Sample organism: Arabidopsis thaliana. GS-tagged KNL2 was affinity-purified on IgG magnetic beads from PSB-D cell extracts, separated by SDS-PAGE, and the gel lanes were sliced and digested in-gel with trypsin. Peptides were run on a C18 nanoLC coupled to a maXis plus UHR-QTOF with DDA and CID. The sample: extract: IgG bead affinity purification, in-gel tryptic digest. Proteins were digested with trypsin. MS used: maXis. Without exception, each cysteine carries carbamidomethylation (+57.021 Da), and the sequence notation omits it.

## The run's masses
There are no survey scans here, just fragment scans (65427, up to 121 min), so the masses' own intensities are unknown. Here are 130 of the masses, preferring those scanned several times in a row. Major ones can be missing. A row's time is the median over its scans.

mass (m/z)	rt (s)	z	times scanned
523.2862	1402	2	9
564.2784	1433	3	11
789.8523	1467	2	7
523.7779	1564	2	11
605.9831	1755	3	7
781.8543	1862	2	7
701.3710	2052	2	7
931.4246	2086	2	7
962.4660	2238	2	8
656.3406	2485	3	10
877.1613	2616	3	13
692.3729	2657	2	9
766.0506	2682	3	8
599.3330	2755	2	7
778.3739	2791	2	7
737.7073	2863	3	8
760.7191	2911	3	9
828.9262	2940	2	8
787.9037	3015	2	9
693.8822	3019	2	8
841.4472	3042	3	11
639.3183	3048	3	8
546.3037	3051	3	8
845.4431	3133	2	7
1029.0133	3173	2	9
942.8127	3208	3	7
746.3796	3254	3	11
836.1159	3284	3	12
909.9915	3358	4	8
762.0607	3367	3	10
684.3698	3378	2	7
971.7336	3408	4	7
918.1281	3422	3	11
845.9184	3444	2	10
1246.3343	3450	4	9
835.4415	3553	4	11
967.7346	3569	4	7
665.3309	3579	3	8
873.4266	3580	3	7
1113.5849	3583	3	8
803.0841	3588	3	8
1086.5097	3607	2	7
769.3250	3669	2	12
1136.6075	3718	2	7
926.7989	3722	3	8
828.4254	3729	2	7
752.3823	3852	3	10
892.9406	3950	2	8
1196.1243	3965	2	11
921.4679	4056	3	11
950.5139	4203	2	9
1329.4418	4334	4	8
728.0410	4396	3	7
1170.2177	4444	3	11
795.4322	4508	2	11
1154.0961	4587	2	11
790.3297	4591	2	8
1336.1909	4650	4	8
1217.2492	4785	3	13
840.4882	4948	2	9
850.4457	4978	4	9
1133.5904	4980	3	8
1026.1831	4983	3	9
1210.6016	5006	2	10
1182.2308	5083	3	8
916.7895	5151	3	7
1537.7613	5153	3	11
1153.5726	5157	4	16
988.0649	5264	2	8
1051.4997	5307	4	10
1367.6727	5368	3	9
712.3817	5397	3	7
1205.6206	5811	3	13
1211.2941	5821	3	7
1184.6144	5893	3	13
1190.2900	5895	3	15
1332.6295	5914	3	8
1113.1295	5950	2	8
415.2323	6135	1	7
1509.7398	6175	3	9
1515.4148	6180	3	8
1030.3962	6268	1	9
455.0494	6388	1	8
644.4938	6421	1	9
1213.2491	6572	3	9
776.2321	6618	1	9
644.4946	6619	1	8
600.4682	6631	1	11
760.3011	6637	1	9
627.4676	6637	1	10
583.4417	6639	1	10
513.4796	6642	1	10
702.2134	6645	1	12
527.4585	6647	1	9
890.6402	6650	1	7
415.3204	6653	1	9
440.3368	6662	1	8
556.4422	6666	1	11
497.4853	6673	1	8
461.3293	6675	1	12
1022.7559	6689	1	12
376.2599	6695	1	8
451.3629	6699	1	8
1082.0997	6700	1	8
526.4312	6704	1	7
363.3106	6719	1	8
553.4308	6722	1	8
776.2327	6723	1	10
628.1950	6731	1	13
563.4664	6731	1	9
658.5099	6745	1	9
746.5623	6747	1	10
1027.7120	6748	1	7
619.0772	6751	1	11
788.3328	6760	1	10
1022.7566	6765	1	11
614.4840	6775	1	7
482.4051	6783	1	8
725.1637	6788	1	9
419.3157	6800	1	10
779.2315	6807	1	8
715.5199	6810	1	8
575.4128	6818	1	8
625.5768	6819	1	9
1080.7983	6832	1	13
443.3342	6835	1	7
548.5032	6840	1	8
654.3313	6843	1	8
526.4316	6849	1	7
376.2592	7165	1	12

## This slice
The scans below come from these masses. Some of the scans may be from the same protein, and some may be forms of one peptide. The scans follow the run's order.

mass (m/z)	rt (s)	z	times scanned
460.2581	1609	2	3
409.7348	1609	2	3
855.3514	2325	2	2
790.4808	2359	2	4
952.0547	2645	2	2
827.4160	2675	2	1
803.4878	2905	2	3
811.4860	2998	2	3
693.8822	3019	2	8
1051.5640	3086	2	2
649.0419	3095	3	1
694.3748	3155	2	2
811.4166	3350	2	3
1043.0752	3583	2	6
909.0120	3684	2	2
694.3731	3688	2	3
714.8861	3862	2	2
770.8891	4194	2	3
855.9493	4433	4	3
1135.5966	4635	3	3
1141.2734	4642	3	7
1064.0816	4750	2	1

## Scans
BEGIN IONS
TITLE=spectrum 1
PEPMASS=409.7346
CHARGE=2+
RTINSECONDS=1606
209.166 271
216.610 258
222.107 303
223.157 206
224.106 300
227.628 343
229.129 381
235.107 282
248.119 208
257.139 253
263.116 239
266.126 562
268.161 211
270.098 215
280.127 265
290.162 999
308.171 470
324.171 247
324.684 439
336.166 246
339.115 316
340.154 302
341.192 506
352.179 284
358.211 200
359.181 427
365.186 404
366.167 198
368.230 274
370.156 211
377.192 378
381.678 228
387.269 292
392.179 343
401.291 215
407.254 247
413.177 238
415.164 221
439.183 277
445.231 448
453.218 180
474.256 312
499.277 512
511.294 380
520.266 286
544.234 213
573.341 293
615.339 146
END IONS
Peak annotations:
- 341.192: y3 +HGK
- 511.294: y5 +VA
- 324.684: y6 2+ +H
- 308.171: b3 +IGH
- 615.339: b6 +VAH
- 324.171: y3-NH3
- 290.162: b3-H2O
- 266.126: int. AHG
- 445.231: int. HVAH
Suggested sequence: IGHVAHGK
Reliability: 95%
Also possible: none found
From: protein-synthesizing GTPase (At1g04170, A0A384KBB6)

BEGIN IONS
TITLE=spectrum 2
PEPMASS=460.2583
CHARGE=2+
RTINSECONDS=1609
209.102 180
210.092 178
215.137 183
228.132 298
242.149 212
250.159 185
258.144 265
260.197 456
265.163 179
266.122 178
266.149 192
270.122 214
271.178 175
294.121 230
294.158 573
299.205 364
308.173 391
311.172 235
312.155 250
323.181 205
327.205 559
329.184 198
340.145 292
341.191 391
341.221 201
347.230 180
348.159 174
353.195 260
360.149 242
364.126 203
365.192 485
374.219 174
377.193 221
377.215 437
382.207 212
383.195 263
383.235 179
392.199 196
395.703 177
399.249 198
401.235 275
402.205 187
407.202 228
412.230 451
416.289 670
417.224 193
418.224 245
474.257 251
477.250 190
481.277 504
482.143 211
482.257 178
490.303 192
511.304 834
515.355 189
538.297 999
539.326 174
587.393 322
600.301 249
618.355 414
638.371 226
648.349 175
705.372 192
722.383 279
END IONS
Peak annotations:
- 341.191: y3 +HGK
- 412.230: y4 +A
- 511.304: y5 +V
- 648.349: y6 +H
- 705.372: y7 +G
- 353.195: y7 2+
- 215.137: b2 +TI
- 323.181: y3-H2O
Suggested sequence: TIGHVAHGK
Reliability: 60%
Also possible: none found
From: protein-synthesizing GTPase (At1g04170, A0A384KBB6), if the peptide is right

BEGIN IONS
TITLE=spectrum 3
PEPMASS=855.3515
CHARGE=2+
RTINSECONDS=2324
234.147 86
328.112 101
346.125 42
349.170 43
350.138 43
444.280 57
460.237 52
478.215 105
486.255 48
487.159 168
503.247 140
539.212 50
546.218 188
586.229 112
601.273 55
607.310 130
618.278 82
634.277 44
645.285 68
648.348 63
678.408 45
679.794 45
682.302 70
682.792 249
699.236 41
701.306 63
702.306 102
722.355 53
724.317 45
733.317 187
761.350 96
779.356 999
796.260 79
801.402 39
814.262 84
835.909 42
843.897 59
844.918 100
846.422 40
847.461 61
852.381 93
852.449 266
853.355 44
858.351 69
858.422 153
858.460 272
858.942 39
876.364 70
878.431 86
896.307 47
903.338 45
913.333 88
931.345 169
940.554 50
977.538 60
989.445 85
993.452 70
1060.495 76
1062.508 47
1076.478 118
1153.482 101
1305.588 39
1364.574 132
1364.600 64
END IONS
Peak annotations:
- 234.147: y2 +SK
- 349.170: y3 +N[+0.9840]
- 478.215: y4 +E
- 682.302: y6 +GF
- 779.356: y7 +P
- 878.431: y8 +V
- 993.452: y9 +D
- 1153.482: y10 +C
- 1364.574: y12 +PN
- 682.792: y12 2+
- 733.317: y13 2+ +T
- 346.125: b3 +EDT
- 931.345: b8
- 761.350: y7-H2O
- 724.317: y13-H2O 2+
- 328.112: b3-H2O
- 539.212: b5-H2O
- 699.236: b6-H2O
- 814.262: b7-H2O
- 913.333: b8-H2O
- 487.159: int. PNCD
- 546.218: int. PGFEN[+0.9840]
- 586.229: int. PNCDV
Suggested sequence: EDTPNCDVPGFEN[+0.9840]SK
Reliability: 98%
Also possible: none found
From: protein-synthesizing GTPase (At1g04170, A0A384KBB6)

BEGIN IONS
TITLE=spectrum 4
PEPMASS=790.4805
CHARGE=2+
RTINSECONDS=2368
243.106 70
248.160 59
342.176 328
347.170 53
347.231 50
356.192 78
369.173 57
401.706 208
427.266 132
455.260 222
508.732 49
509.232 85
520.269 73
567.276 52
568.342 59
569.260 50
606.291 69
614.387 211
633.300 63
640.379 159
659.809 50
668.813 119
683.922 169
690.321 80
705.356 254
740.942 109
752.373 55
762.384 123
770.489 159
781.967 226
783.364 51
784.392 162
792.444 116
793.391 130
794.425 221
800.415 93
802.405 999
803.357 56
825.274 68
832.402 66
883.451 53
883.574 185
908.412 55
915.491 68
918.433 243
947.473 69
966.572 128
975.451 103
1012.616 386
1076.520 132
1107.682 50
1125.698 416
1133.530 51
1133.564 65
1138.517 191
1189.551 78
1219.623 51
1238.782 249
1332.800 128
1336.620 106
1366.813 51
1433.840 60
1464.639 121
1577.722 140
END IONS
Peak annotations:
- 248.160: y2 +TK
- 347.231: y3 +V
- 614.387: y6 +PGI
- 770.489: y7 +R
- 883.574: y8 +I
- 1012.616: y9 +E
- 1125.698: y10 +I
- 1238.782: y11 +L
- 683.922: y12 2+ +Q
- 740.942: y13 2+ +N
- 342.176: b3 +VNQ
- 455.260: b4 +L
- 568.342: b5 +I
- 966.572: b8 +EIR
- 1332.800: b12
- 1433.840: b13 +T
- 1107.682: y10-H2O
- 427.266: a4
- 781.967: prec-NH3 2+
- 356.192: int. NQL
Suggested sequence: VNQLIEIRPGIVTK
Reliability: 99%
Also possible: none found
From: protein-synthesizing GTPase (At1g04170, A0A384KBB6)

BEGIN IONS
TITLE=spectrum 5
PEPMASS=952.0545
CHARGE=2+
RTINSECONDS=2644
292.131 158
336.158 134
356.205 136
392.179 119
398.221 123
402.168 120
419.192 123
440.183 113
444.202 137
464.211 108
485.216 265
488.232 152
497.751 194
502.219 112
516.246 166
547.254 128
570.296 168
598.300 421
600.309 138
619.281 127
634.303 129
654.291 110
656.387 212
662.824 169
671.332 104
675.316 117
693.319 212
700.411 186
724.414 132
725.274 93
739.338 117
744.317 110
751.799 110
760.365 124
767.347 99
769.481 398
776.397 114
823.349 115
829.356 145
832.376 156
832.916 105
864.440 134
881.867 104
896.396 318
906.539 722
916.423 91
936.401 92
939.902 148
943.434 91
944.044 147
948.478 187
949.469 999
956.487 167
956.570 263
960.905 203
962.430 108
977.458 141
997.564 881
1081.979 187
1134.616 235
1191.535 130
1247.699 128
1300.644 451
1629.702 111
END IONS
Peak annotations:
- 700.411: y6
- 997.564: y9 +PLS
- 1134.616: y10 +H
- 1247.699: y11 +L
- 724.414: y13 2+ +TV
- 656.387: b6
- 769.481: b7 +L
- 906.539: b8 +H
Suggested sequence: KLDVTVLHPLSPEVISR
Reliability: 90%
Also possible: none found
From: protein-synthesizing GTPase (At1g04170, A0A384KBB6)

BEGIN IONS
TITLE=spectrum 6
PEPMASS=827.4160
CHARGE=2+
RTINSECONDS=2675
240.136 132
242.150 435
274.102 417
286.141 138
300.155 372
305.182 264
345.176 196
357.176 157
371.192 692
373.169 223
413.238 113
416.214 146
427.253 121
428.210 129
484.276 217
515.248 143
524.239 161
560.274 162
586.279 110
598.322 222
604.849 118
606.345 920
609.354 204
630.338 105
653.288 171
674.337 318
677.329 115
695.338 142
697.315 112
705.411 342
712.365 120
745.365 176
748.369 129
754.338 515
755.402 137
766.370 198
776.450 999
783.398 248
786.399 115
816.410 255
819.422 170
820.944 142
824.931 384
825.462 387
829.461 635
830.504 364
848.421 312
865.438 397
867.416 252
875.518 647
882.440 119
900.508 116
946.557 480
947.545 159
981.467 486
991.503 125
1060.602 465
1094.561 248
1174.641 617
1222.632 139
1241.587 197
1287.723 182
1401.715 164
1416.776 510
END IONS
Peak annotations:
- 697.315: y7
- 754.338: y8 +G
- 867.416: y9 +I
- 981.467: y10 +N
- 1094.561: y11 +L
- 1241.587: y12 +M[+15.9949]
- 300.155: b3 +GEI
- 413.238: b4 +L
- 560.274: b5 +M[+15.9949]
Suggested sequence: GEILM[+15.9949]LNIGSM[+15.9949]STGAK
Reliability: 90%
Also possible: none found
From: protein-synthesizing GTPase (At1g04170, A0A384KBB6)

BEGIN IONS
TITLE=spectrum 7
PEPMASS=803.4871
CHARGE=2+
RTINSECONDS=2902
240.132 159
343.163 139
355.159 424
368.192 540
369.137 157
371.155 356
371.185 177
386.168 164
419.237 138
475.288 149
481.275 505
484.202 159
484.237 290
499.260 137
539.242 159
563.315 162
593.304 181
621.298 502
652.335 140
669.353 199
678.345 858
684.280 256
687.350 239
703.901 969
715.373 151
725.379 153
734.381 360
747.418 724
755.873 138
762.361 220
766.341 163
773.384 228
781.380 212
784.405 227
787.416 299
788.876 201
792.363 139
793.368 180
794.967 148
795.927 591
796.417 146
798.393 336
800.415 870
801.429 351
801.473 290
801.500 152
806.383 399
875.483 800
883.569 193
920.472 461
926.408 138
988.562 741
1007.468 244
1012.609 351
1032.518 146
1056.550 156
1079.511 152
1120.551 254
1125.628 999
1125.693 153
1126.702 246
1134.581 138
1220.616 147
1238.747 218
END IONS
Peak annotations:
- 883.569: y8
- 1012.609: y9 +E
- 1125.693: y10 +I
- 240.132: b2 +[+26.0157]-VN
- 368.192: b3 +Q
- 481.275: b4 +L
- 794.967: prec-NH3 2+
Suggested sequence: [+26.0157]-VNQLIEIRPGIVTK
Reliability: 35%
Also possible: none found
From: protein-synthesizing GTPase (At1g04170, A0A384KBB6), if the peptide is right

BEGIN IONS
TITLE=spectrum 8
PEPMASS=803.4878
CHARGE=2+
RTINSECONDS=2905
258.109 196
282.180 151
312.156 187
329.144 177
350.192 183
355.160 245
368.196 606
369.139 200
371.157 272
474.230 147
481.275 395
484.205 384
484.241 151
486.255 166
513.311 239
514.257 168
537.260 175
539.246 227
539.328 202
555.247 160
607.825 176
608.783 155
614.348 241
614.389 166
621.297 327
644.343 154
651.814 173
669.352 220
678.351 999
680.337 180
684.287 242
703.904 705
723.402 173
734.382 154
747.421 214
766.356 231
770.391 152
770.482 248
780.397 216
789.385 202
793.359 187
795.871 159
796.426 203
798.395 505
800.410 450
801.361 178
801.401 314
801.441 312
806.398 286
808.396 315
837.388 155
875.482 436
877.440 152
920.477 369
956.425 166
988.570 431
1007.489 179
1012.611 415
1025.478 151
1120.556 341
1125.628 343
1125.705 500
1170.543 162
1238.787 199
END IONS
Peak annotations:
- 614.389: y6
- 770.482: y7 +R
- 1012.611: y9 +EI
- 1125.705: y10 +I
- 1238.787: y11 +L
- 368.196: b3 +[+26.0157]-VNQ
- 481.275: b4 +L
- 723.402: b6 +IE
Suggested sequence: [+26.0157]-VNQLIEIRPGIVTK
Reliability: 40%
Also possible: none found
From: protein-synthesizing GTPase (At1g04170, A0A384KBB6), if the peptide is right

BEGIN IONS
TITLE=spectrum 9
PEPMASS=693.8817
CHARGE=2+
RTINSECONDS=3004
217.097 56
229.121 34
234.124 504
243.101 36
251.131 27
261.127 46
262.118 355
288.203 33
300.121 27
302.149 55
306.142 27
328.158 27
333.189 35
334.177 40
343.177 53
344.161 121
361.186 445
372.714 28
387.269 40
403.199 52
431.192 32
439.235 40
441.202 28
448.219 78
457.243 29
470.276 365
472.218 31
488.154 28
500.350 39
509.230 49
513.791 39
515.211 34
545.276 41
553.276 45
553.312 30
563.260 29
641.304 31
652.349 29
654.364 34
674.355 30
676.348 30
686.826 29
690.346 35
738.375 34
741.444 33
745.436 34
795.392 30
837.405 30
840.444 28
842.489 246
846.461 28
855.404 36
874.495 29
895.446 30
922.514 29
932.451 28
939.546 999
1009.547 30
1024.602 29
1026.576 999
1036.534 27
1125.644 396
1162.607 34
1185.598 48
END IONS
Peak annotations:
- 288.203: y2 +IR
- 387.269: y3 +V
- 500.350: y4 +I
- 745.436: y6 +NM
- 842.489: y7 +P
- 939.546: y8 +P
- 470.276: y8 2+
- 1026.576: y9 +S
- 513.791: y9 2+
- 1125.644: y10 +V
- 262.118: b2 +NF
- 361.186: b3 +V
- 448.219: b4 +S
- 545.276: b5 +P
- 922.514: y8-NH3
- 1009.547: y9-NH3
- 343.177: b3-H2O
- 344.161: b3-NH3
- 431.192: b4-NH3
- 234.124: a2
- 333.189: a3
- 334.177: int. FVS
- 553.276: int. PPNMI
- 652.349: int. PPNMIV
Suggested sequence: NFVSPPNMIVIR
Reliability: 99%
Also possible: none found
From: protein-synthesizing GTPase (At1g04170, A0A384KBB6)

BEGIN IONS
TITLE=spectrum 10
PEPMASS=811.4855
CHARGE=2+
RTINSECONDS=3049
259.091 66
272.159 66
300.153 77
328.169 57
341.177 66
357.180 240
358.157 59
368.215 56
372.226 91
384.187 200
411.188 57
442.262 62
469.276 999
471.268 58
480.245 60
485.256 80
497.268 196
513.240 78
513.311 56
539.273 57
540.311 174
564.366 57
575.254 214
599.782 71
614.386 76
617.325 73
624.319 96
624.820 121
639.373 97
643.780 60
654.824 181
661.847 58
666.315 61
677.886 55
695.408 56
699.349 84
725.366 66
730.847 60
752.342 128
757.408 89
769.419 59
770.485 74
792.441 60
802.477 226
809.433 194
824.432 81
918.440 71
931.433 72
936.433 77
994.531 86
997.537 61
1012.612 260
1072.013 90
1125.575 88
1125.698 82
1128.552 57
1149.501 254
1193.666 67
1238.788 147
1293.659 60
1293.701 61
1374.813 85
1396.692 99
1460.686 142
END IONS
Peak annotations:
- 614.386: y6
- 770.485: y7 +R
- 1012.612: y9 +EI
- 1125.698: y10 +I
- 1238.788: y11 +L
- 384.187: b3 +[+42.0106]-VNQ
- 497.268: b4 +L
- 1374.813: b12
- 480.245: b4-NH3
- 469.276: a4
- 802.477: prec-H2O 2+
Suggested sequence: [+42.0106]-VNQLIEIRPGIVTK
Reliability: 40%
Also possible: none found
From: protein-synthesizing GTPase (At1g04170, A0A384KBB6), if the peptide is right

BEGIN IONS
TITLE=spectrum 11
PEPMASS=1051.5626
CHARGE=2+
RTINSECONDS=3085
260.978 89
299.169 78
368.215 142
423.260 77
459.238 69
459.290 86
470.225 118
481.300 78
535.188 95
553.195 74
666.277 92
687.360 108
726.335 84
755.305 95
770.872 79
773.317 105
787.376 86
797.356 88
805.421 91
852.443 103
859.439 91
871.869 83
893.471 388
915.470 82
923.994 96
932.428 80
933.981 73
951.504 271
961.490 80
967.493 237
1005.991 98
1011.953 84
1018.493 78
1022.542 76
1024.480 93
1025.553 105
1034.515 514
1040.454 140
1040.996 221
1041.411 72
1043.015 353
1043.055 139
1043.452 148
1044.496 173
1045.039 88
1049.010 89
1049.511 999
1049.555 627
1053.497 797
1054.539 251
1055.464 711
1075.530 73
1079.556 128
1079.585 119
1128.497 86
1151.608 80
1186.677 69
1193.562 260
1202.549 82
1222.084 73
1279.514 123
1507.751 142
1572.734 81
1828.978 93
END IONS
Peak annotations:
- 459.290: y4
- 967.493: y8
- 1151.608: y10 +AI
- 368.215: b3 +[+26.0157]-IDL
- 481.300: b4 +I
- 852.443: b7 +QEN
- 951.504: b8 +V
- 1022.542: b9 +A
- 859.439: y15-NH3 2+
- 1043.055: prec-NH3 2+
Suggested sequence: [+26.0157]-IDLIQENVAINQHEAIQK
Reliability: 35%
Also possible: none found
From: protein-synthesizing GTPase (At1g04170, A0A384KBB6), if the peptide is right

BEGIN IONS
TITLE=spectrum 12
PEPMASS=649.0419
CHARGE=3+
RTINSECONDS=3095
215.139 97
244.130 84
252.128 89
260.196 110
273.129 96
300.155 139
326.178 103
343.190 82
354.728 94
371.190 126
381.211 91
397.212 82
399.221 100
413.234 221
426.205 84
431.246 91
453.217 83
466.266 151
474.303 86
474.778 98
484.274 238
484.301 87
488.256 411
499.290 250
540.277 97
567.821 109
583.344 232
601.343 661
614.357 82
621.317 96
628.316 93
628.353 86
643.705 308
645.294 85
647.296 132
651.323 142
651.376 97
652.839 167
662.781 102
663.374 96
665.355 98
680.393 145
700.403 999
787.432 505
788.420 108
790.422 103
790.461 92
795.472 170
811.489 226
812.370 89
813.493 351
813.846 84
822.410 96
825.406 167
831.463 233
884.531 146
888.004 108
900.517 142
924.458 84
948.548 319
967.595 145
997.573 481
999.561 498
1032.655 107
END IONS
Against scan 5, this peptide measures about 42.01 Da heavier. The peaks in common include that scan's y6 and y9. Moved by the same mass: that scan's b7 to 811.489, b8 to 948.548.
Peak annotations:
- 474.303: y4
- 700.403: y6 +PE
- 787.432: y7 +S
- 900.517: y8 +L
- 997.573: y9 +P
- 499.290: y9 2+
- 567.821: y10 2+ +H
- 831.463: y15 2+
- 888.004: y16 2+ +L
- 399.221: b3 +[+42.0106]-KLD
- 811.489: b7
- 948.548: b8 +H
- 474.778: b8 2+
- 381.211: b3-H2O
- 680.393: b6-H2O
- 466.266: b8-NH3 2+
- 614.357: b11-H2O 2+
- 663.374: b12-NH3 2+
Suggested sequence: [+42.0106]-KLDVTVLHPLSPEVISR
Reliability: 85%
Also possible: none found
From: protein-synthesizing GTPase (At1g04170, A0A384KBB6)

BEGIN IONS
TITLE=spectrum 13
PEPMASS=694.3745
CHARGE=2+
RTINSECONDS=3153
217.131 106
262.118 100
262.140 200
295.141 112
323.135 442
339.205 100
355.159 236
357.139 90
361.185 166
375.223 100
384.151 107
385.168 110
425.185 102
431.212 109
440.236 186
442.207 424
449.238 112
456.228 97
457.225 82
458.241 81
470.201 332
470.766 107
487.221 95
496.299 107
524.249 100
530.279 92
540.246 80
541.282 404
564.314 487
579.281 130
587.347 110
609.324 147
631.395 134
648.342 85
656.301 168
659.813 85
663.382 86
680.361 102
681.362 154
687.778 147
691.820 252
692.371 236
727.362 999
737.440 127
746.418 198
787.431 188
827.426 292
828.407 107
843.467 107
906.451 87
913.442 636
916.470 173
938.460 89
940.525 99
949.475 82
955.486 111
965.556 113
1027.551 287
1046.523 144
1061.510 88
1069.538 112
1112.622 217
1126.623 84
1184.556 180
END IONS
Against scan 9, this peptide measures about 0.99 Da heavier. Shared peaks include scan 9's b2 and b3. Shifted by that mass, divided by the ion's charge: scan 9's y6 to 746.418, y7 to 843.467, y8 to 940.525, y8 2+ to 470.766, y9 to 1027.551.
Peak annotations:
- 631.395: y5
- 746.418: y6 +N[+0.9840]
- 843.467: y7 +P
- 940.525: y8 +P
- 470.766: y8 2+
- 1027.551: y9 +S
- 1126.623: y10 +V
- 262.118: b2 +NF
- 361.185: b3 +V
Suggested sequence: NFVSPPN[+0.9840]MIVIR
Reliability: 85%
Also possible: none found
From: protein-synthesizing GTPase (At1g04170, A0A384KBB6)

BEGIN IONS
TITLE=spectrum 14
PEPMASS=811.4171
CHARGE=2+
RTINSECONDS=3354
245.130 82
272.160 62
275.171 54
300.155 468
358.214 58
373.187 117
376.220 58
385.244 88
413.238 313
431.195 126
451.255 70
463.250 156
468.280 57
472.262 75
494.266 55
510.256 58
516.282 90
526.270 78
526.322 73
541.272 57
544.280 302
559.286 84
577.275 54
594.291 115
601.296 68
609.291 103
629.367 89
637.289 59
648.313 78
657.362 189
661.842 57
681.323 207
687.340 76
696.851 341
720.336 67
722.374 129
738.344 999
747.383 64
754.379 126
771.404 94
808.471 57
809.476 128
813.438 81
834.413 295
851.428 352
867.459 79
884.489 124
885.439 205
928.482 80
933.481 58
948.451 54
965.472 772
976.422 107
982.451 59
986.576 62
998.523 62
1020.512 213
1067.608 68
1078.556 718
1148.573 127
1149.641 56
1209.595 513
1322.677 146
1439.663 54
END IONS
Relative to scan 6, this peptide measures about 32.00 Da lighter. Shared peaks include scan 6's b3 and b4. Moved by the same mass: scan 6's y12 to 1209.595.
Peak annotations:
- 275.171: y3 +GAK
- 376.220: y4 +T
- 463.250: y5 +S
- 594.291: y6 +M
- 681.323: y7 +S
- 738.344: y8 +G
- 851.428: y9 +I
- 965.472: y10 +N
- 1078.556: y11 +L
- 1209.595: y12 +M
- 1322.677: y13 +L
- 661.842: y13 2+
- 300.155: b3 +GEI
- 413.238: b4 +L
- 544.280: b5 +M
- 657.362: b6 +L
- 771.404: b7 +N
- 884.489: b8 +I
- 720.336: y8-H2O
- 948.451: y10-NH3
- 526.270: b5-H2O
- 754.379: b7-NH3
- 867.459: b8-NH3
- 272.160: a3
- 385.244: a4
- 516.282: a5
- 629.367: a6
- 245.130: int. LM
- 358.214: int. ILM
- 472.262: int. LMLN
Suggested sequence: GEILMLNIGSMSTGAK
Reliability: 99%
Also possible: none found
From: protein-synthesizing GTPase (At1g04170, A0A384KBB6)

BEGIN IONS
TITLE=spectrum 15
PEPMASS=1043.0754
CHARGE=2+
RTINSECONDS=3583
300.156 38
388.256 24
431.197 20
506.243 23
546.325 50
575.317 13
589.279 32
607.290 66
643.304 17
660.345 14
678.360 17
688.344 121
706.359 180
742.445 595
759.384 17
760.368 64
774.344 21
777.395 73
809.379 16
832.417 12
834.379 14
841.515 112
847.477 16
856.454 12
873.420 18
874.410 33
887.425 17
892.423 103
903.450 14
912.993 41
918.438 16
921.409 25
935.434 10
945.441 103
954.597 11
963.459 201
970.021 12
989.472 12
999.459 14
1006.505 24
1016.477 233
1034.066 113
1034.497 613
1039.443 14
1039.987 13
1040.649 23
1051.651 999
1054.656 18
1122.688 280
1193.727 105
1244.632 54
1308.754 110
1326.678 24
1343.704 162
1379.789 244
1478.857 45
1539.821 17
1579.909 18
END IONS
Peak annotations:
- 388.256: y3 +QLK
- 546.325: y5 +SA
- 742.445: y7 +PV
- 841.515: y8 +V
- 954.597: y9 +I
- 1051.651: y10 +P
- 1122.688: y11 +A
- 1193.727: y12 +A
- 1308.754: y13 +D
- 1379.789: y14 +A
- 1478.857: y15 +V
- 1579.909: y16 +T
- 847.477: y17 2+ +N
- 912.993: y18 2+ +M
- 506.243: b4
- 607.290: b5 +T
- 706.359: b6 +V
- 777.395: b7 +A
- 892.423: b8 +D
- 963.459: b9 +A
- 1034.497: b10 +A
- 1244.632: b12 +PI
- 1343.704: b13 +V
- 1539.821: b15 +PV
- 589.279: b5-H2O
- 688.344: b6-H2O
- 759.384: b7-H2O
- 760.368: b7-NH3
- 874.410: b8-H2O
- 945.441: b9-H2O
- 1016.477: b10-H2O
- 1326.678: b13-NH3
- 678.360: a6
- 1006.505: a10
- 1034.066: prec-H2O 2+
Suggested sequence: FIMNTVADAAPIVPVSAQLK
Reliability: 99%
Also possible: none found
From: protein-synthesizing GTPase (At1g04170, A0A384KBB6)

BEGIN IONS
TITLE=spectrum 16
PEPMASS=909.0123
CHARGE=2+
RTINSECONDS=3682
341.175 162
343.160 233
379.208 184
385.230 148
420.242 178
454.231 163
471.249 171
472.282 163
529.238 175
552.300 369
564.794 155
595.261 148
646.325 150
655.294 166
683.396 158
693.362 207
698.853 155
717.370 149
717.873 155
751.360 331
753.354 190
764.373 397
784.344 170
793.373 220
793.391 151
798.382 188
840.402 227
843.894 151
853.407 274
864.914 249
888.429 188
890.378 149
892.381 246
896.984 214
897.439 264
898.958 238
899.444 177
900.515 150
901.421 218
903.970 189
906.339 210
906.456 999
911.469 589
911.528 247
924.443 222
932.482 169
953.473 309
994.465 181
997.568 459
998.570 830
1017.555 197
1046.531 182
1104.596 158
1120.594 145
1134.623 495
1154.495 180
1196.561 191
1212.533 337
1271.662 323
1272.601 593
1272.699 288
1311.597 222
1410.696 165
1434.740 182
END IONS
Peak annotations:
- 900.515: y8
- 997.568: y9 +P
- 1134.623: y10 +H
- 471.249: b4
- 683.396: b6 +VL
- 552.300: b5-H2O
Suggested sequence: [+42.0106]-LDVTVLHPLSPEVISR
Reliability: 30%
Also possible: none found
From: protein-synthesizing GTPase (At1g04170, A0A384KBB6), if the peptide is right

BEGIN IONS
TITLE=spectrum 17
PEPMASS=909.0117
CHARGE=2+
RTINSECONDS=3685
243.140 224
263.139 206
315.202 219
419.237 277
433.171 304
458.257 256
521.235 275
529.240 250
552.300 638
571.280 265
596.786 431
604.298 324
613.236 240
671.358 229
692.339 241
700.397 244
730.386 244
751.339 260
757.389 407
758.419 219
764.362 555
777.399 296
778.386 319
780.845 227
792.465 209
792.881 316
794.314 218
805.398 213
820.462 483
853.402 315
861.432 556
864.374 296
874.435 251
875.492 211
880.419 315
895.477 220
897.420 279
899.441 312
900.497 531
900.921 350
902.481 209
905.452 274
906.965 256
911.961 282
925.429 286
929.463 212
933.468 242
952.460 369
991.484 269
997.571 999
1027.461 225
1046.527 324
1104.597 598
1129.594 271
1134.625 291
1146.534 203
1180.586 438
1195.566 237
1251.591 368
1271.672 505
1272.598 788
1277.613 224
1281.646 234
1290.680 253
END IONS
Peak annotations: none made
Suggested sequence: unassigned

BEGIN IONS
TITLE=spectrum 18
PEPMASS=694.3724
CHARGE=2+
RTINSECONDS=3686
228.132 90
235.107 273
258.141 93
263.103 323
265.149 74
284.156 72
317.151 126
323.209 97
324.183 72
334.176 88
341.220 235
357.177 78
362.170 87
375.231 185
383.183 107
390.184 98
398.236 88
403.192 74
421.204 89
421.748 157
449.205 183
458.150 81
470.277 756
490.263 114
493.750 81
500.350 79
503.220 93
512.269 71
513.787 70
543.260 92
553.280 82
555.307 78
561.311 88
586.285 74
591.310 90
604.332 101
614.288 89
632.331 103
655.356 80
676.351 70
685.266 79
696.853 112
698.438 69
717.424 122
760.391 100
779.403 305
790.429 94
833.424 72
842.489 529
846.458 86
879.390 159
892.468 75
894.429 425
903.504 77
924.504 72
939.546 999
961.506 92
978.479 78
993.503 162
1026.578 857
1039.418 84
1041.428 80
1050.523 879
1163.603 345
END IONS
Compared with scan 9, this peptide measures about 0.98 Da heavier. The peaks in common include scan 9's y4, y7, y8, y8 2+, y9 and y9 2+. Shifted by that mass: scan 9's b2 to 263.103, b3 to 362.170, b4 to 449.205.
Peak annotations:
- 500.350: y4
- 842.489: y7 +PNM
- 421.748: y7 2+
- 939.546: y8 +P
- 470.277: y8 2+
- 1026.578: y9 +S
- 513.787: y9 2+
- 263.103: b2 +N[+0.9840]F
- 362.170: b3 +V
- 449.205: b4 +S
- 235.107: a2
- 334.176: a3
- 553.280: int. PPNMI
Suggested sequence: N[+0.9840]FVSPPNMIVIR
Reliability: 60%
Also possible: none found
From: protein-synthesizing GTPase (At1g04170, A0A384KBB6), if the peptide is right

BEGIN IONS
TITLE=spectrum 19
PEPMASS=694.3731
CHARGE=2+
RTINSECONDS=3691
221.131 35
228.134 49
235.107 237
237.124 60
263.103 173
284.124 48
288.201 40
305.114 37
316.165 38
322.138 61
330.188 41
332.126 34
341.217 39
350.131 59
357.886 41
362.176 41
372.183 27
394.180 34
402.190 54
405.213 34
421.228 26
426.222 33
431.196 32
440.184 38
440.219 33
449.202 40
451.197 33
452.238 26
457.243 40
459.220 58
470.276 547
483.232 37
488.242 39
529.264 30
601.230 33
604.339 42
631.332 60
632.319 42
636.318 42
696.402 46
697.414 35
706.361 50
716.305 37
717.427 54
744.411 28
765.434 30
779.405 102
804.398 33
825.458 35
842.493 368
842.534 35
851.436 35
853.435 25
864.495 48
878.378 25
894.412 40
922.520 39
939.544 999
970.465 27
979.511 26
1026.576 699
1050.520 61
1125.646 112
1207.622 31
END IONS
Against scan 9, the neutral mass is about 0.98 Da heavier. Recurring here: that scan's y2, y7, y8, y8 2+, y9 and y10. Moved by the same mass: scan 9's b2 to 263.103, b4 to 449.202.
Peak annotations:
- 288.201: y2 +IR
- 842.493: y7
- 939.544: y8 +P
- 470.276: y8 2+
- 1026.576: y9 +S
- 1125.646: y10 +V
- 263.103: b2 +N[+0.9840]F
- 449.202: b4 +VS
- 825.458: y7-NH3
- 922.520: y8-NH3
- 431.196: b4-H2O
- 235.107: a2
Suggested sequence: N[+0.9840]FVSPPNMIVIR
Reliability: 85%
Also possible: none found
From: protein-synthesizing GTPase (At1g04170, A0A384KBB6)

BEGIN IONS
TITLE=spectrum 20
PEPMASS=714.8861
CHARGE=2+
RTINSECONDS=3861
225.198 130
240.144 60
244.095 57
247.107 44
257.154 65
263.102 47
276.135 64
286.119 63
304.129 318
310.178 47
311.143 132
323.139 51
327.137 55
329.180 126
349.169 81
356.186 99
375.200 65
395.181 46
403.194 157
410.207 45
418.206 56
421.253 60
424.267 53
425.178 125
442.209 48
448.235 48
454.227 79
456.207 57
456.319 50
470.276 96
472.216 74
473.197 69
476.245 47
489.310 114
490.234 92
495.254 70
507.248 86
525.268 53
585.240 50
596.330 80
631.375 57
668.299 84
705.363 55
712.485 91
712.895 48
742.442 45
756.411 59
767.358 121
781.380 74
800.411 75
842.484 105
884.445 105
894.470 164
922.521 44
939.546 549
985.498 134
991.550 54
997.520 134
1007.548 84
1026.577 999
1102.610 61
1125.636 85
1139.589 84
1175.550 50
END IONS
Peak annotations:
- 842.484: y7
- 939.546: y8 +P
- 470.276: y8 2+
- 1026.577: y9 +S
- 1125.636: y10 +V
- 304.129: b2 +[+42.0106]-NF
- 403.194: b3 +V
- 490.234: b4 +S
- 922.521: y8-NH3
- 286.119: b2-H2O
- 472.216: b4-H2O
- 473.197: b4-NH3
- 276.135: a2
- 375.200: a3
Suggested sequence: [+42.0106]-NFVSPPNMIVIR
Reliability: 35%
Also possible: none found
From: protein-synthesizing GTPase (At1g04170, A0A384KBB6), if the peptide is right

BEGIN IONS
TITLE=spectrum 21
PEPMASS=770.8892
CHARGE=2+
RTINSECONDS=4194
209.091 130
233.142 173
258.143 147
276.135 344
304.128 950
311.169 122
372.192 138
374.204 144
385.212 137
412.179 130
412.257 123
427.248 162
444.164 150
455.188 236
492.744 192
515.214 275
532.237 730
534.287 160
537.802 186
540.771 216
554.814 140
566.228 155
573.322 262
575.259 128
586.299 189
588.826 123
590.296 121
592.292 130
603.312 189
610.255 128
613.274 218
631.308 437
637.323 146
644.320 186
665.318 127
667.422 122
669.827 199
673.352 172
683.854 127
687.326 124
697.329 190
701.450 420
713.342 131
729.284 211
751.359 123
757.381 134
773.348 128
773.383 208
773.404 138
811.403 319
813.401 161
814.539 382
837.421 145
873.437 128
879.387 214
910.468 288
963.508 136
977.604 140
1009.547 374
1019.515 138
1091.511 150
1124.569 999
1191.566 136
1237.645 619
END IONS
Peak annotations:
- 811.403: y6
- 910.468: y7 +V
- 1009.547: y8 +V
- 1124.569: y9 +D
- 1237.645: y10 +I
- 304.128: b2 +[+26.0157]-YN
- 532.237: b4 +ID
- 631.308: b5 +V
- 515.214: b4-NH3
- 713.342: b6-NH3
- 276.135: a2
- 603.312: a5
- 566.228: int. CEYI
Suggested sequence: [+26.0157]-YNIDVVCEYIVK
Reliability: 35%
Also possible: none found
From: protein-synthesizing GTPase (At1g04170, A0A384KBB6), if the peptide is right

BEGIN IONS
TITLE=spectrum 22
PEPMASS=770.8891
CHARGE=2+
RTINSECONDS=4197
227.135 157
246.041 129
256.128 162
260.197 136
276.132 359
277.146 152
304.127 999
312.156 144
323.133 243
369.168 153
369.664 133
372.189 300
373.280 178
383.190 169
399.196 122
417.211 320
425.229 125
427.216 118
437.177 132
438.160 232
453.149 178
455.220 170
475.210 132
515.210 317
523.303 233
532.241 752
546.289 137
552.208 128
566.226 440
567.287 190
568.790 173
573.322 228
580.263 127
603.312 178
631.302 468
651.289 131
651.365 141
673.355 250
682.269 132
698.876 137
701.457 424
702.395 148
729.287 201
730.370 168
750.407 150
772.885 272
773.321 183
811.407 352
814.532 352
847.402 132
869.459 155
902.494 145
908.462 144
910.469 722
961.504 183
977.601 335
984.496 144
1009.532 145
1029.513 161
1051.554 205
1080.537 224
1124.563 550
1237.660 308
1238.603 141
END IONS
Peak annotations:
- 651.365: y5
- 811.407: y6 +C
- 910.469: y7 +V
- 1009.532: y8 +V
- 1124.563: y9 +D
- 1237.660: y10 +I
- 304.127: b2 +[+26.0157]-YN
- 417.211: b3 +I
- 532.241: b4 +D
- 631.302: b5 +V
- 730.370: b6 +V
- 399.196: b3-H2O
- 515.210: b4-NH3
- 276.132: a2
- 603.312: a5
- 552.208: int. VCEY
- 566.226: int. CEYI
Suggested sequence: [+26.0157]-YNIDVVCEYIVK
Reliability: 85%
Also possible: none found
From: protein-synthesizing GTPase (At1g04170, A0A384KBB6)

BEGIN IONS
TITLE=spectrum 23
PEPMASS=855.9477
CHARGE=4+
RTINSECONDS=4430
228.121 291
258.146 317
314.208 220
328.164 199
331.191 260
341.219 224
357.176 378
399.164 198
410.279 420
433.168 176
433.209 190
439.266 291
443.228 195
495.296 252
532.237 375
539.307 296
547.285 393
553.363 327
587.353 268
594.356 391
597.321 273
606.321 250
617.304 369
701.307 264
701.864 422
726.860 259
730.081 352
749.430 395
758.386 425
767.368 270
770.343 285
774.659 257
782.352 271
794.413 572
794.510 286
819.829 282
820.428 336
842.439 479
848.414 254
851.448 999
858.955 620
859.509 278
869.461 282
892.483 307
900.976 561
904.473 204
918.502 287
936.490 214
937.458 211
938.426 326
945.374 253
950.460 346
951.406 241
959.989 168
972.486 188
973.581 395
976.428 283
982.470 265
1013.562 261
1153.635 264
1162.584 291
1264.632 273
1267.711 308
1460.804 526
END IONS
Peak annotations:
- 587.353: y5
- 950.460: y8 +TM[+15.9949]D
- 1264.632: y12
- 851.448: y17 2+
- 900.976: y18 2+ +V
- 936.490: y19 2+ +A
- 314.208: b3 +IIS
- 918.502: b8
- 794.413: y16-NH3 2+
- 842.439: y17-H2O 2+
- 892.483: y18-NH3 2+
- 258.146: int. VGT
- 341.219: int. GGLI
- 357.176: int. NEL
- 495.296: int. PGGLIG
Suggested sequence: IISLYAEQNELQFAVPGGLIGVGTTM[+15.9949]DPTLTR
Reliability: 90%
Also possible: none found
From: protein-synthesizing GTPase (At1g04170, A0A384KBB6)

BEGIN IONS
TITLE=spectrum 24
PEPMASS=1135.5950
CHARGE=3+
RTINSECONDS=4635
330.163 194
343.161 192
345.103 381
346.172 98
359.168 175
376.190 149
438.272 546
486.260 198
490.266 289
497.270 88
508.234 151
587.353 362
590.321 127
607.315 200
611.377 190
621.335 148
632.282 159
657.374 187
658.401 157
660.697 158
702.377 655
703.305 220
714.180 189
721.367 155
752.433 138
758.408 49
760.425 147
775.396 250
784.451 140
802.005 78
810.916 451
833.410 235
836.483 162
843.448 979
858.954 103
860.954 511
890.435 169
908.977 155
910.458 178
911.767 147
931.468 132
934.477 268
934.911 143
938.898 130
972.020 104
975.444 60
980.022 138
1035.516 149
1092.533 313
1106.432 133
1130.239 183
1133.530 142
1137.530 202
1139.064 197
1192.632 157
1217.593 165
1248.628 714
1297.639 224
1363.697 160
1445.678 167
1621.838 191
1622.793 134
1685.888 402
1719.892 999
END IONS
Against scan 23, the neutral mass is about 16.00 Da lighter. Recurring here: that scan's y5. Shifted by that mass, divided by the ion's charge: scan 23's y8 to 934.477, y12 to 1248.628, y17 2+ to 843.448.
Peak annotations:
- 587.353: y5
- 702.377: y6 +D
- 833.410: y7 +M
- 934.477: y8 +T
- 1035.516: y9 +T
- 1092.533: y10 +G
- 1248.628: y12 +GV
- 1685.888: y17
- 843.448: y17 2+
- 1719.892: b15
- 1363.697: y26-H2O 2+
- 438.272: int. PGGLI
Suggested sequence: IISLYAEQNELQFAVPGGLIGVGTTMDPTLTR
Reliability: 90%
Also possible: none found
From: protein-synthesizing GTPase (At1g04170, A0A384KBB6)

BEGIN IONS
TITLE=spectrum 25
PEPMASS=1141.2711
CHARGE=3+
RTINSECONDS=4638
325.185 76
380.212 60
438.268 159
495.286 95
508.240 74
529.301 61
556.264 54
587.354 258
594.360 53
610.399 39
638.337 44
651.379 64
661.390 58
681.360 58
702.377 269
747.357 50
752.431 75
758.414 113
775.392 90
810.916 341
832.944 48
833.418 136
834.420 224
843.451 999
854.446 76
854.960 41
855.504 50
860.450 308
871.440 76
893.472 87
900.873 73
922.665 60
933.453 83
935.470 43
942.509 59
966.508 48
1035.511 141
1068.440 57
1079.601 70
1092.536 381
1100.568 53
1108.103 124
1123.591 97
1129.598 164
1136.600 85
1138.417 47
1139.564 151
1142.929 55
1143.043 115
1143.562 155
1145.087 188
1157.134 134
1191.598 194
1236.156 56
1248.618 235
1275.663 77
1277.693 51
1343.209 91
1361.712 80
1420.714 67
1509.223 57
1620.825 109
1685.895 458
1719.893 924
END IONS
Peak annotations:
- 587.354: y5
- 702.377: y6 +D
- 833.418: y7 +M
- 1035.511: y9 +TT
- 1092.536: y10 +G
- 1191.598: y11 +V
- 1248.618: y12 +G
- 1361.712: y13 +I
- 681.360: y13 2+
- 661.390: b6
- 1620.825: b14
- 1719.893: b15 +V
- 1143.562: b10-H2O
- 834.420: y7 13C
Suggested sequence: IISLYAEQNELQFAVP[+15.9949]GGLIGVGTTMDPTLTR via the M+1 peak
Reliability: 75%
Also possible: none found
From: protein-synthesizing GTPase (At1g04170, A0A384KBB6), if the peptide is right

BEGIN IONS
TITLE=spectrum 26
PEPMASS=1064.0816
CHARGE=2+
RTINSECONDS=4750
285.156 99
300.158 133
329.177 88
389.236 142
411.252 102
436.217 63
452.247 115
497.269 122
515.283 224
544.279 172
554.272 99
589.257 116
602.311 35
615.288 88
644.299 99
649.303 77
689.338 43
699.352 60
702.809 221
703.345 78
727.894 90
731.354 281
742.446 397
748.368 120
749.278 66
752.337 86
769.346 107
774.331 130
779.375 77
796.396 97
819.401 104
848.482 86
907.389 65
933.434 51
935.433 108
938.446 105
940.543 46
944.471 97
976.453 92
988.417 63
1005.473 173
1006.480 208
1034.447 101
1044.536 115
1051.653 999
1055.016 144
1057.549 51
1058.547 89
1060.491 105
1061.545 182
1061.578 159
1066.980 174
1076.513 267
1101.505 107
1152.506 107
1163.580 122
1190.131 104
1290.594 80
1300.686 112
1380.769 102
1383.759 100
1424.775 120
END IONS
Peak annotations:
- 742.446: y7
- 1051.653: y10 +PIV
- 649.303: b5
- 748.368: b6 +V
- 819.401: b7 +A
- 1005.473: b9 +DA
- 1076.513: b10 +A
- 1006.480: b9 13C
Suggested sequence: [+26.0157]-FIM[+15.9949]NTVADAAPIVPVSAQLK
Reliability: 40%
Also possible: none found
From: protein-synthesizing GTPase (At1g04170, A0A384KBB6), if the peptide is right

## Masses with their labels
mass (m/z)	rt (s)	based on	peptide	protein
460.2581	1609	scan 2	TIGHVAHGK (uncertain)	protein-synthesizing GTPase (A0A384KBB6), if the peptide is right
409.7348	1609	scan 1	IGHVAHGK	protein-synthesizing GTPase (A0A384KBB6)
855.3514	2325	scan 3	EDTPNCDVPGFEN[+0.9840]SK	protein-synthesizing GTPase (A0A384KBB6)
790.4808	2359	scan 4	VNQLIEIRPGIVTK	protein-synthesizing GTPase (A0A384KBB6)
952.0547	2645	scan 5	KLDVTVLHPLSPEVISR	protein-synthesizing GTPase (A0A384KBB6)
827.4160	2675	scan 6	GEILM[+15.9949]LNIGSM[+15.9949]STGAK	protein-synthesizing GTPase (A0A384KBB6)
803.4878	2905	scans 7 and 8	[+26.0157]-VNQLIEIRPGIVTK (only a guess)	protein-synthesizing GTPase (A0A384KBB6), if the peptide is right
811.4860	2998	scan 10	[+42.0106]-VNQLIEIRPGIVTK (only a guess)	protein-synthesizing GTPase (A0A384KBB6), if the peptide is right
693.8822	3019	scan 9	NFVSPPNMIVIR	protein-synthesizing GTPase (A0A384KBB6)
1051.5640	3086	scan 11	[+26.0157]-IDLIQENVAINQHEAIQK (only a guess)	protein-synthesizing GTPase (A0A384KBB6), if the peptide is right
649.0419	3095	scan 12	[+42.0106]-KLDVTVLHPLSPEVISR	protein-synthesizing GTPase (A0A384KBB6)
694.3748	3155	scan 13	NFVSPPN[+0.9840]MIVIR	protein-synthesizing GTPase (A0A384KBB6)
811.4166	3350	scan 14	GEILMLNIGSMSTGAK	protein-synthesizing GTPase (A0A384KBB6)
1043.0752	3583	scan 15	FIMNTVADAAPIVPVSAQLK	protein-synthesizing GTPase (A0A384KBB6)
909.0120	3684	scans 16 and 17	[+42.0106]-LDVTVLHPLSPEVISR (only a guess)	protein-synthesizing GTPase (A0A384KBB6), if the peptide is right
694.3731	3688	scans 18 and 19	N[+0.9840]FVSPPNMIVIR	protein-synthesizing GTPase (A0A384KBB6)
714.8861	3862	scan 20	[+42.0106]-NFVSPPNMIVIR (only a guess)	protein-synthesizing GTPase (A0A384KBB6), if the peptide is right
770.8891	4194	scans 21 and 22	[+26.0157]-YNIDVVCEYIVK	protein-synthesizing GTPase (A0A384KBB6)
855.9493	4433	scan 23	IISLYAEQNELQFAVPGGLIGVGTTM[+15.9949]DPTLTR	protein-synthesizing GTPase (A0A384KBB6)
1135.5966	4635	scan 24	IISLYAEQNELQFAVPGGLIGVGTTMDPTLTR	protein-synthesizing GTPase (A0A384KBB6)
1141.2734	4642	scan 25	IISLYAEQNELQFAVP[+15.9949]GGLIGVGTTMDPTLTR via the M+1 peak (uncertain)	protein-synthesizing GTPase (A0A384KBB6), if the peptide is right
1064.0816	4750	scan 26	[+26.0157]-FIM[+15.9949]NTVADAAPIVPVSAQLK (only a guess)	protein-synthesizing GTPase (A0A384KBB6), if the peptide is right

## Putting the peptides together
- Scans 1, 3, 4, 5, 6, 9, 12, 13, 14, 15, 19, 22, 23 and 24: 9 peptides of protein-synthesizing GTPase (At1g04170, A0A384KBB6). These scans cover residues 14-30, 39-46, 102-116, 203-234, 242-253, 283-296, 311-342 and 394-409 of its 465 residues. Scans 2, 7, 8, 10, 11, 16, 18, 20, 21, 25 and 26 may belong here too.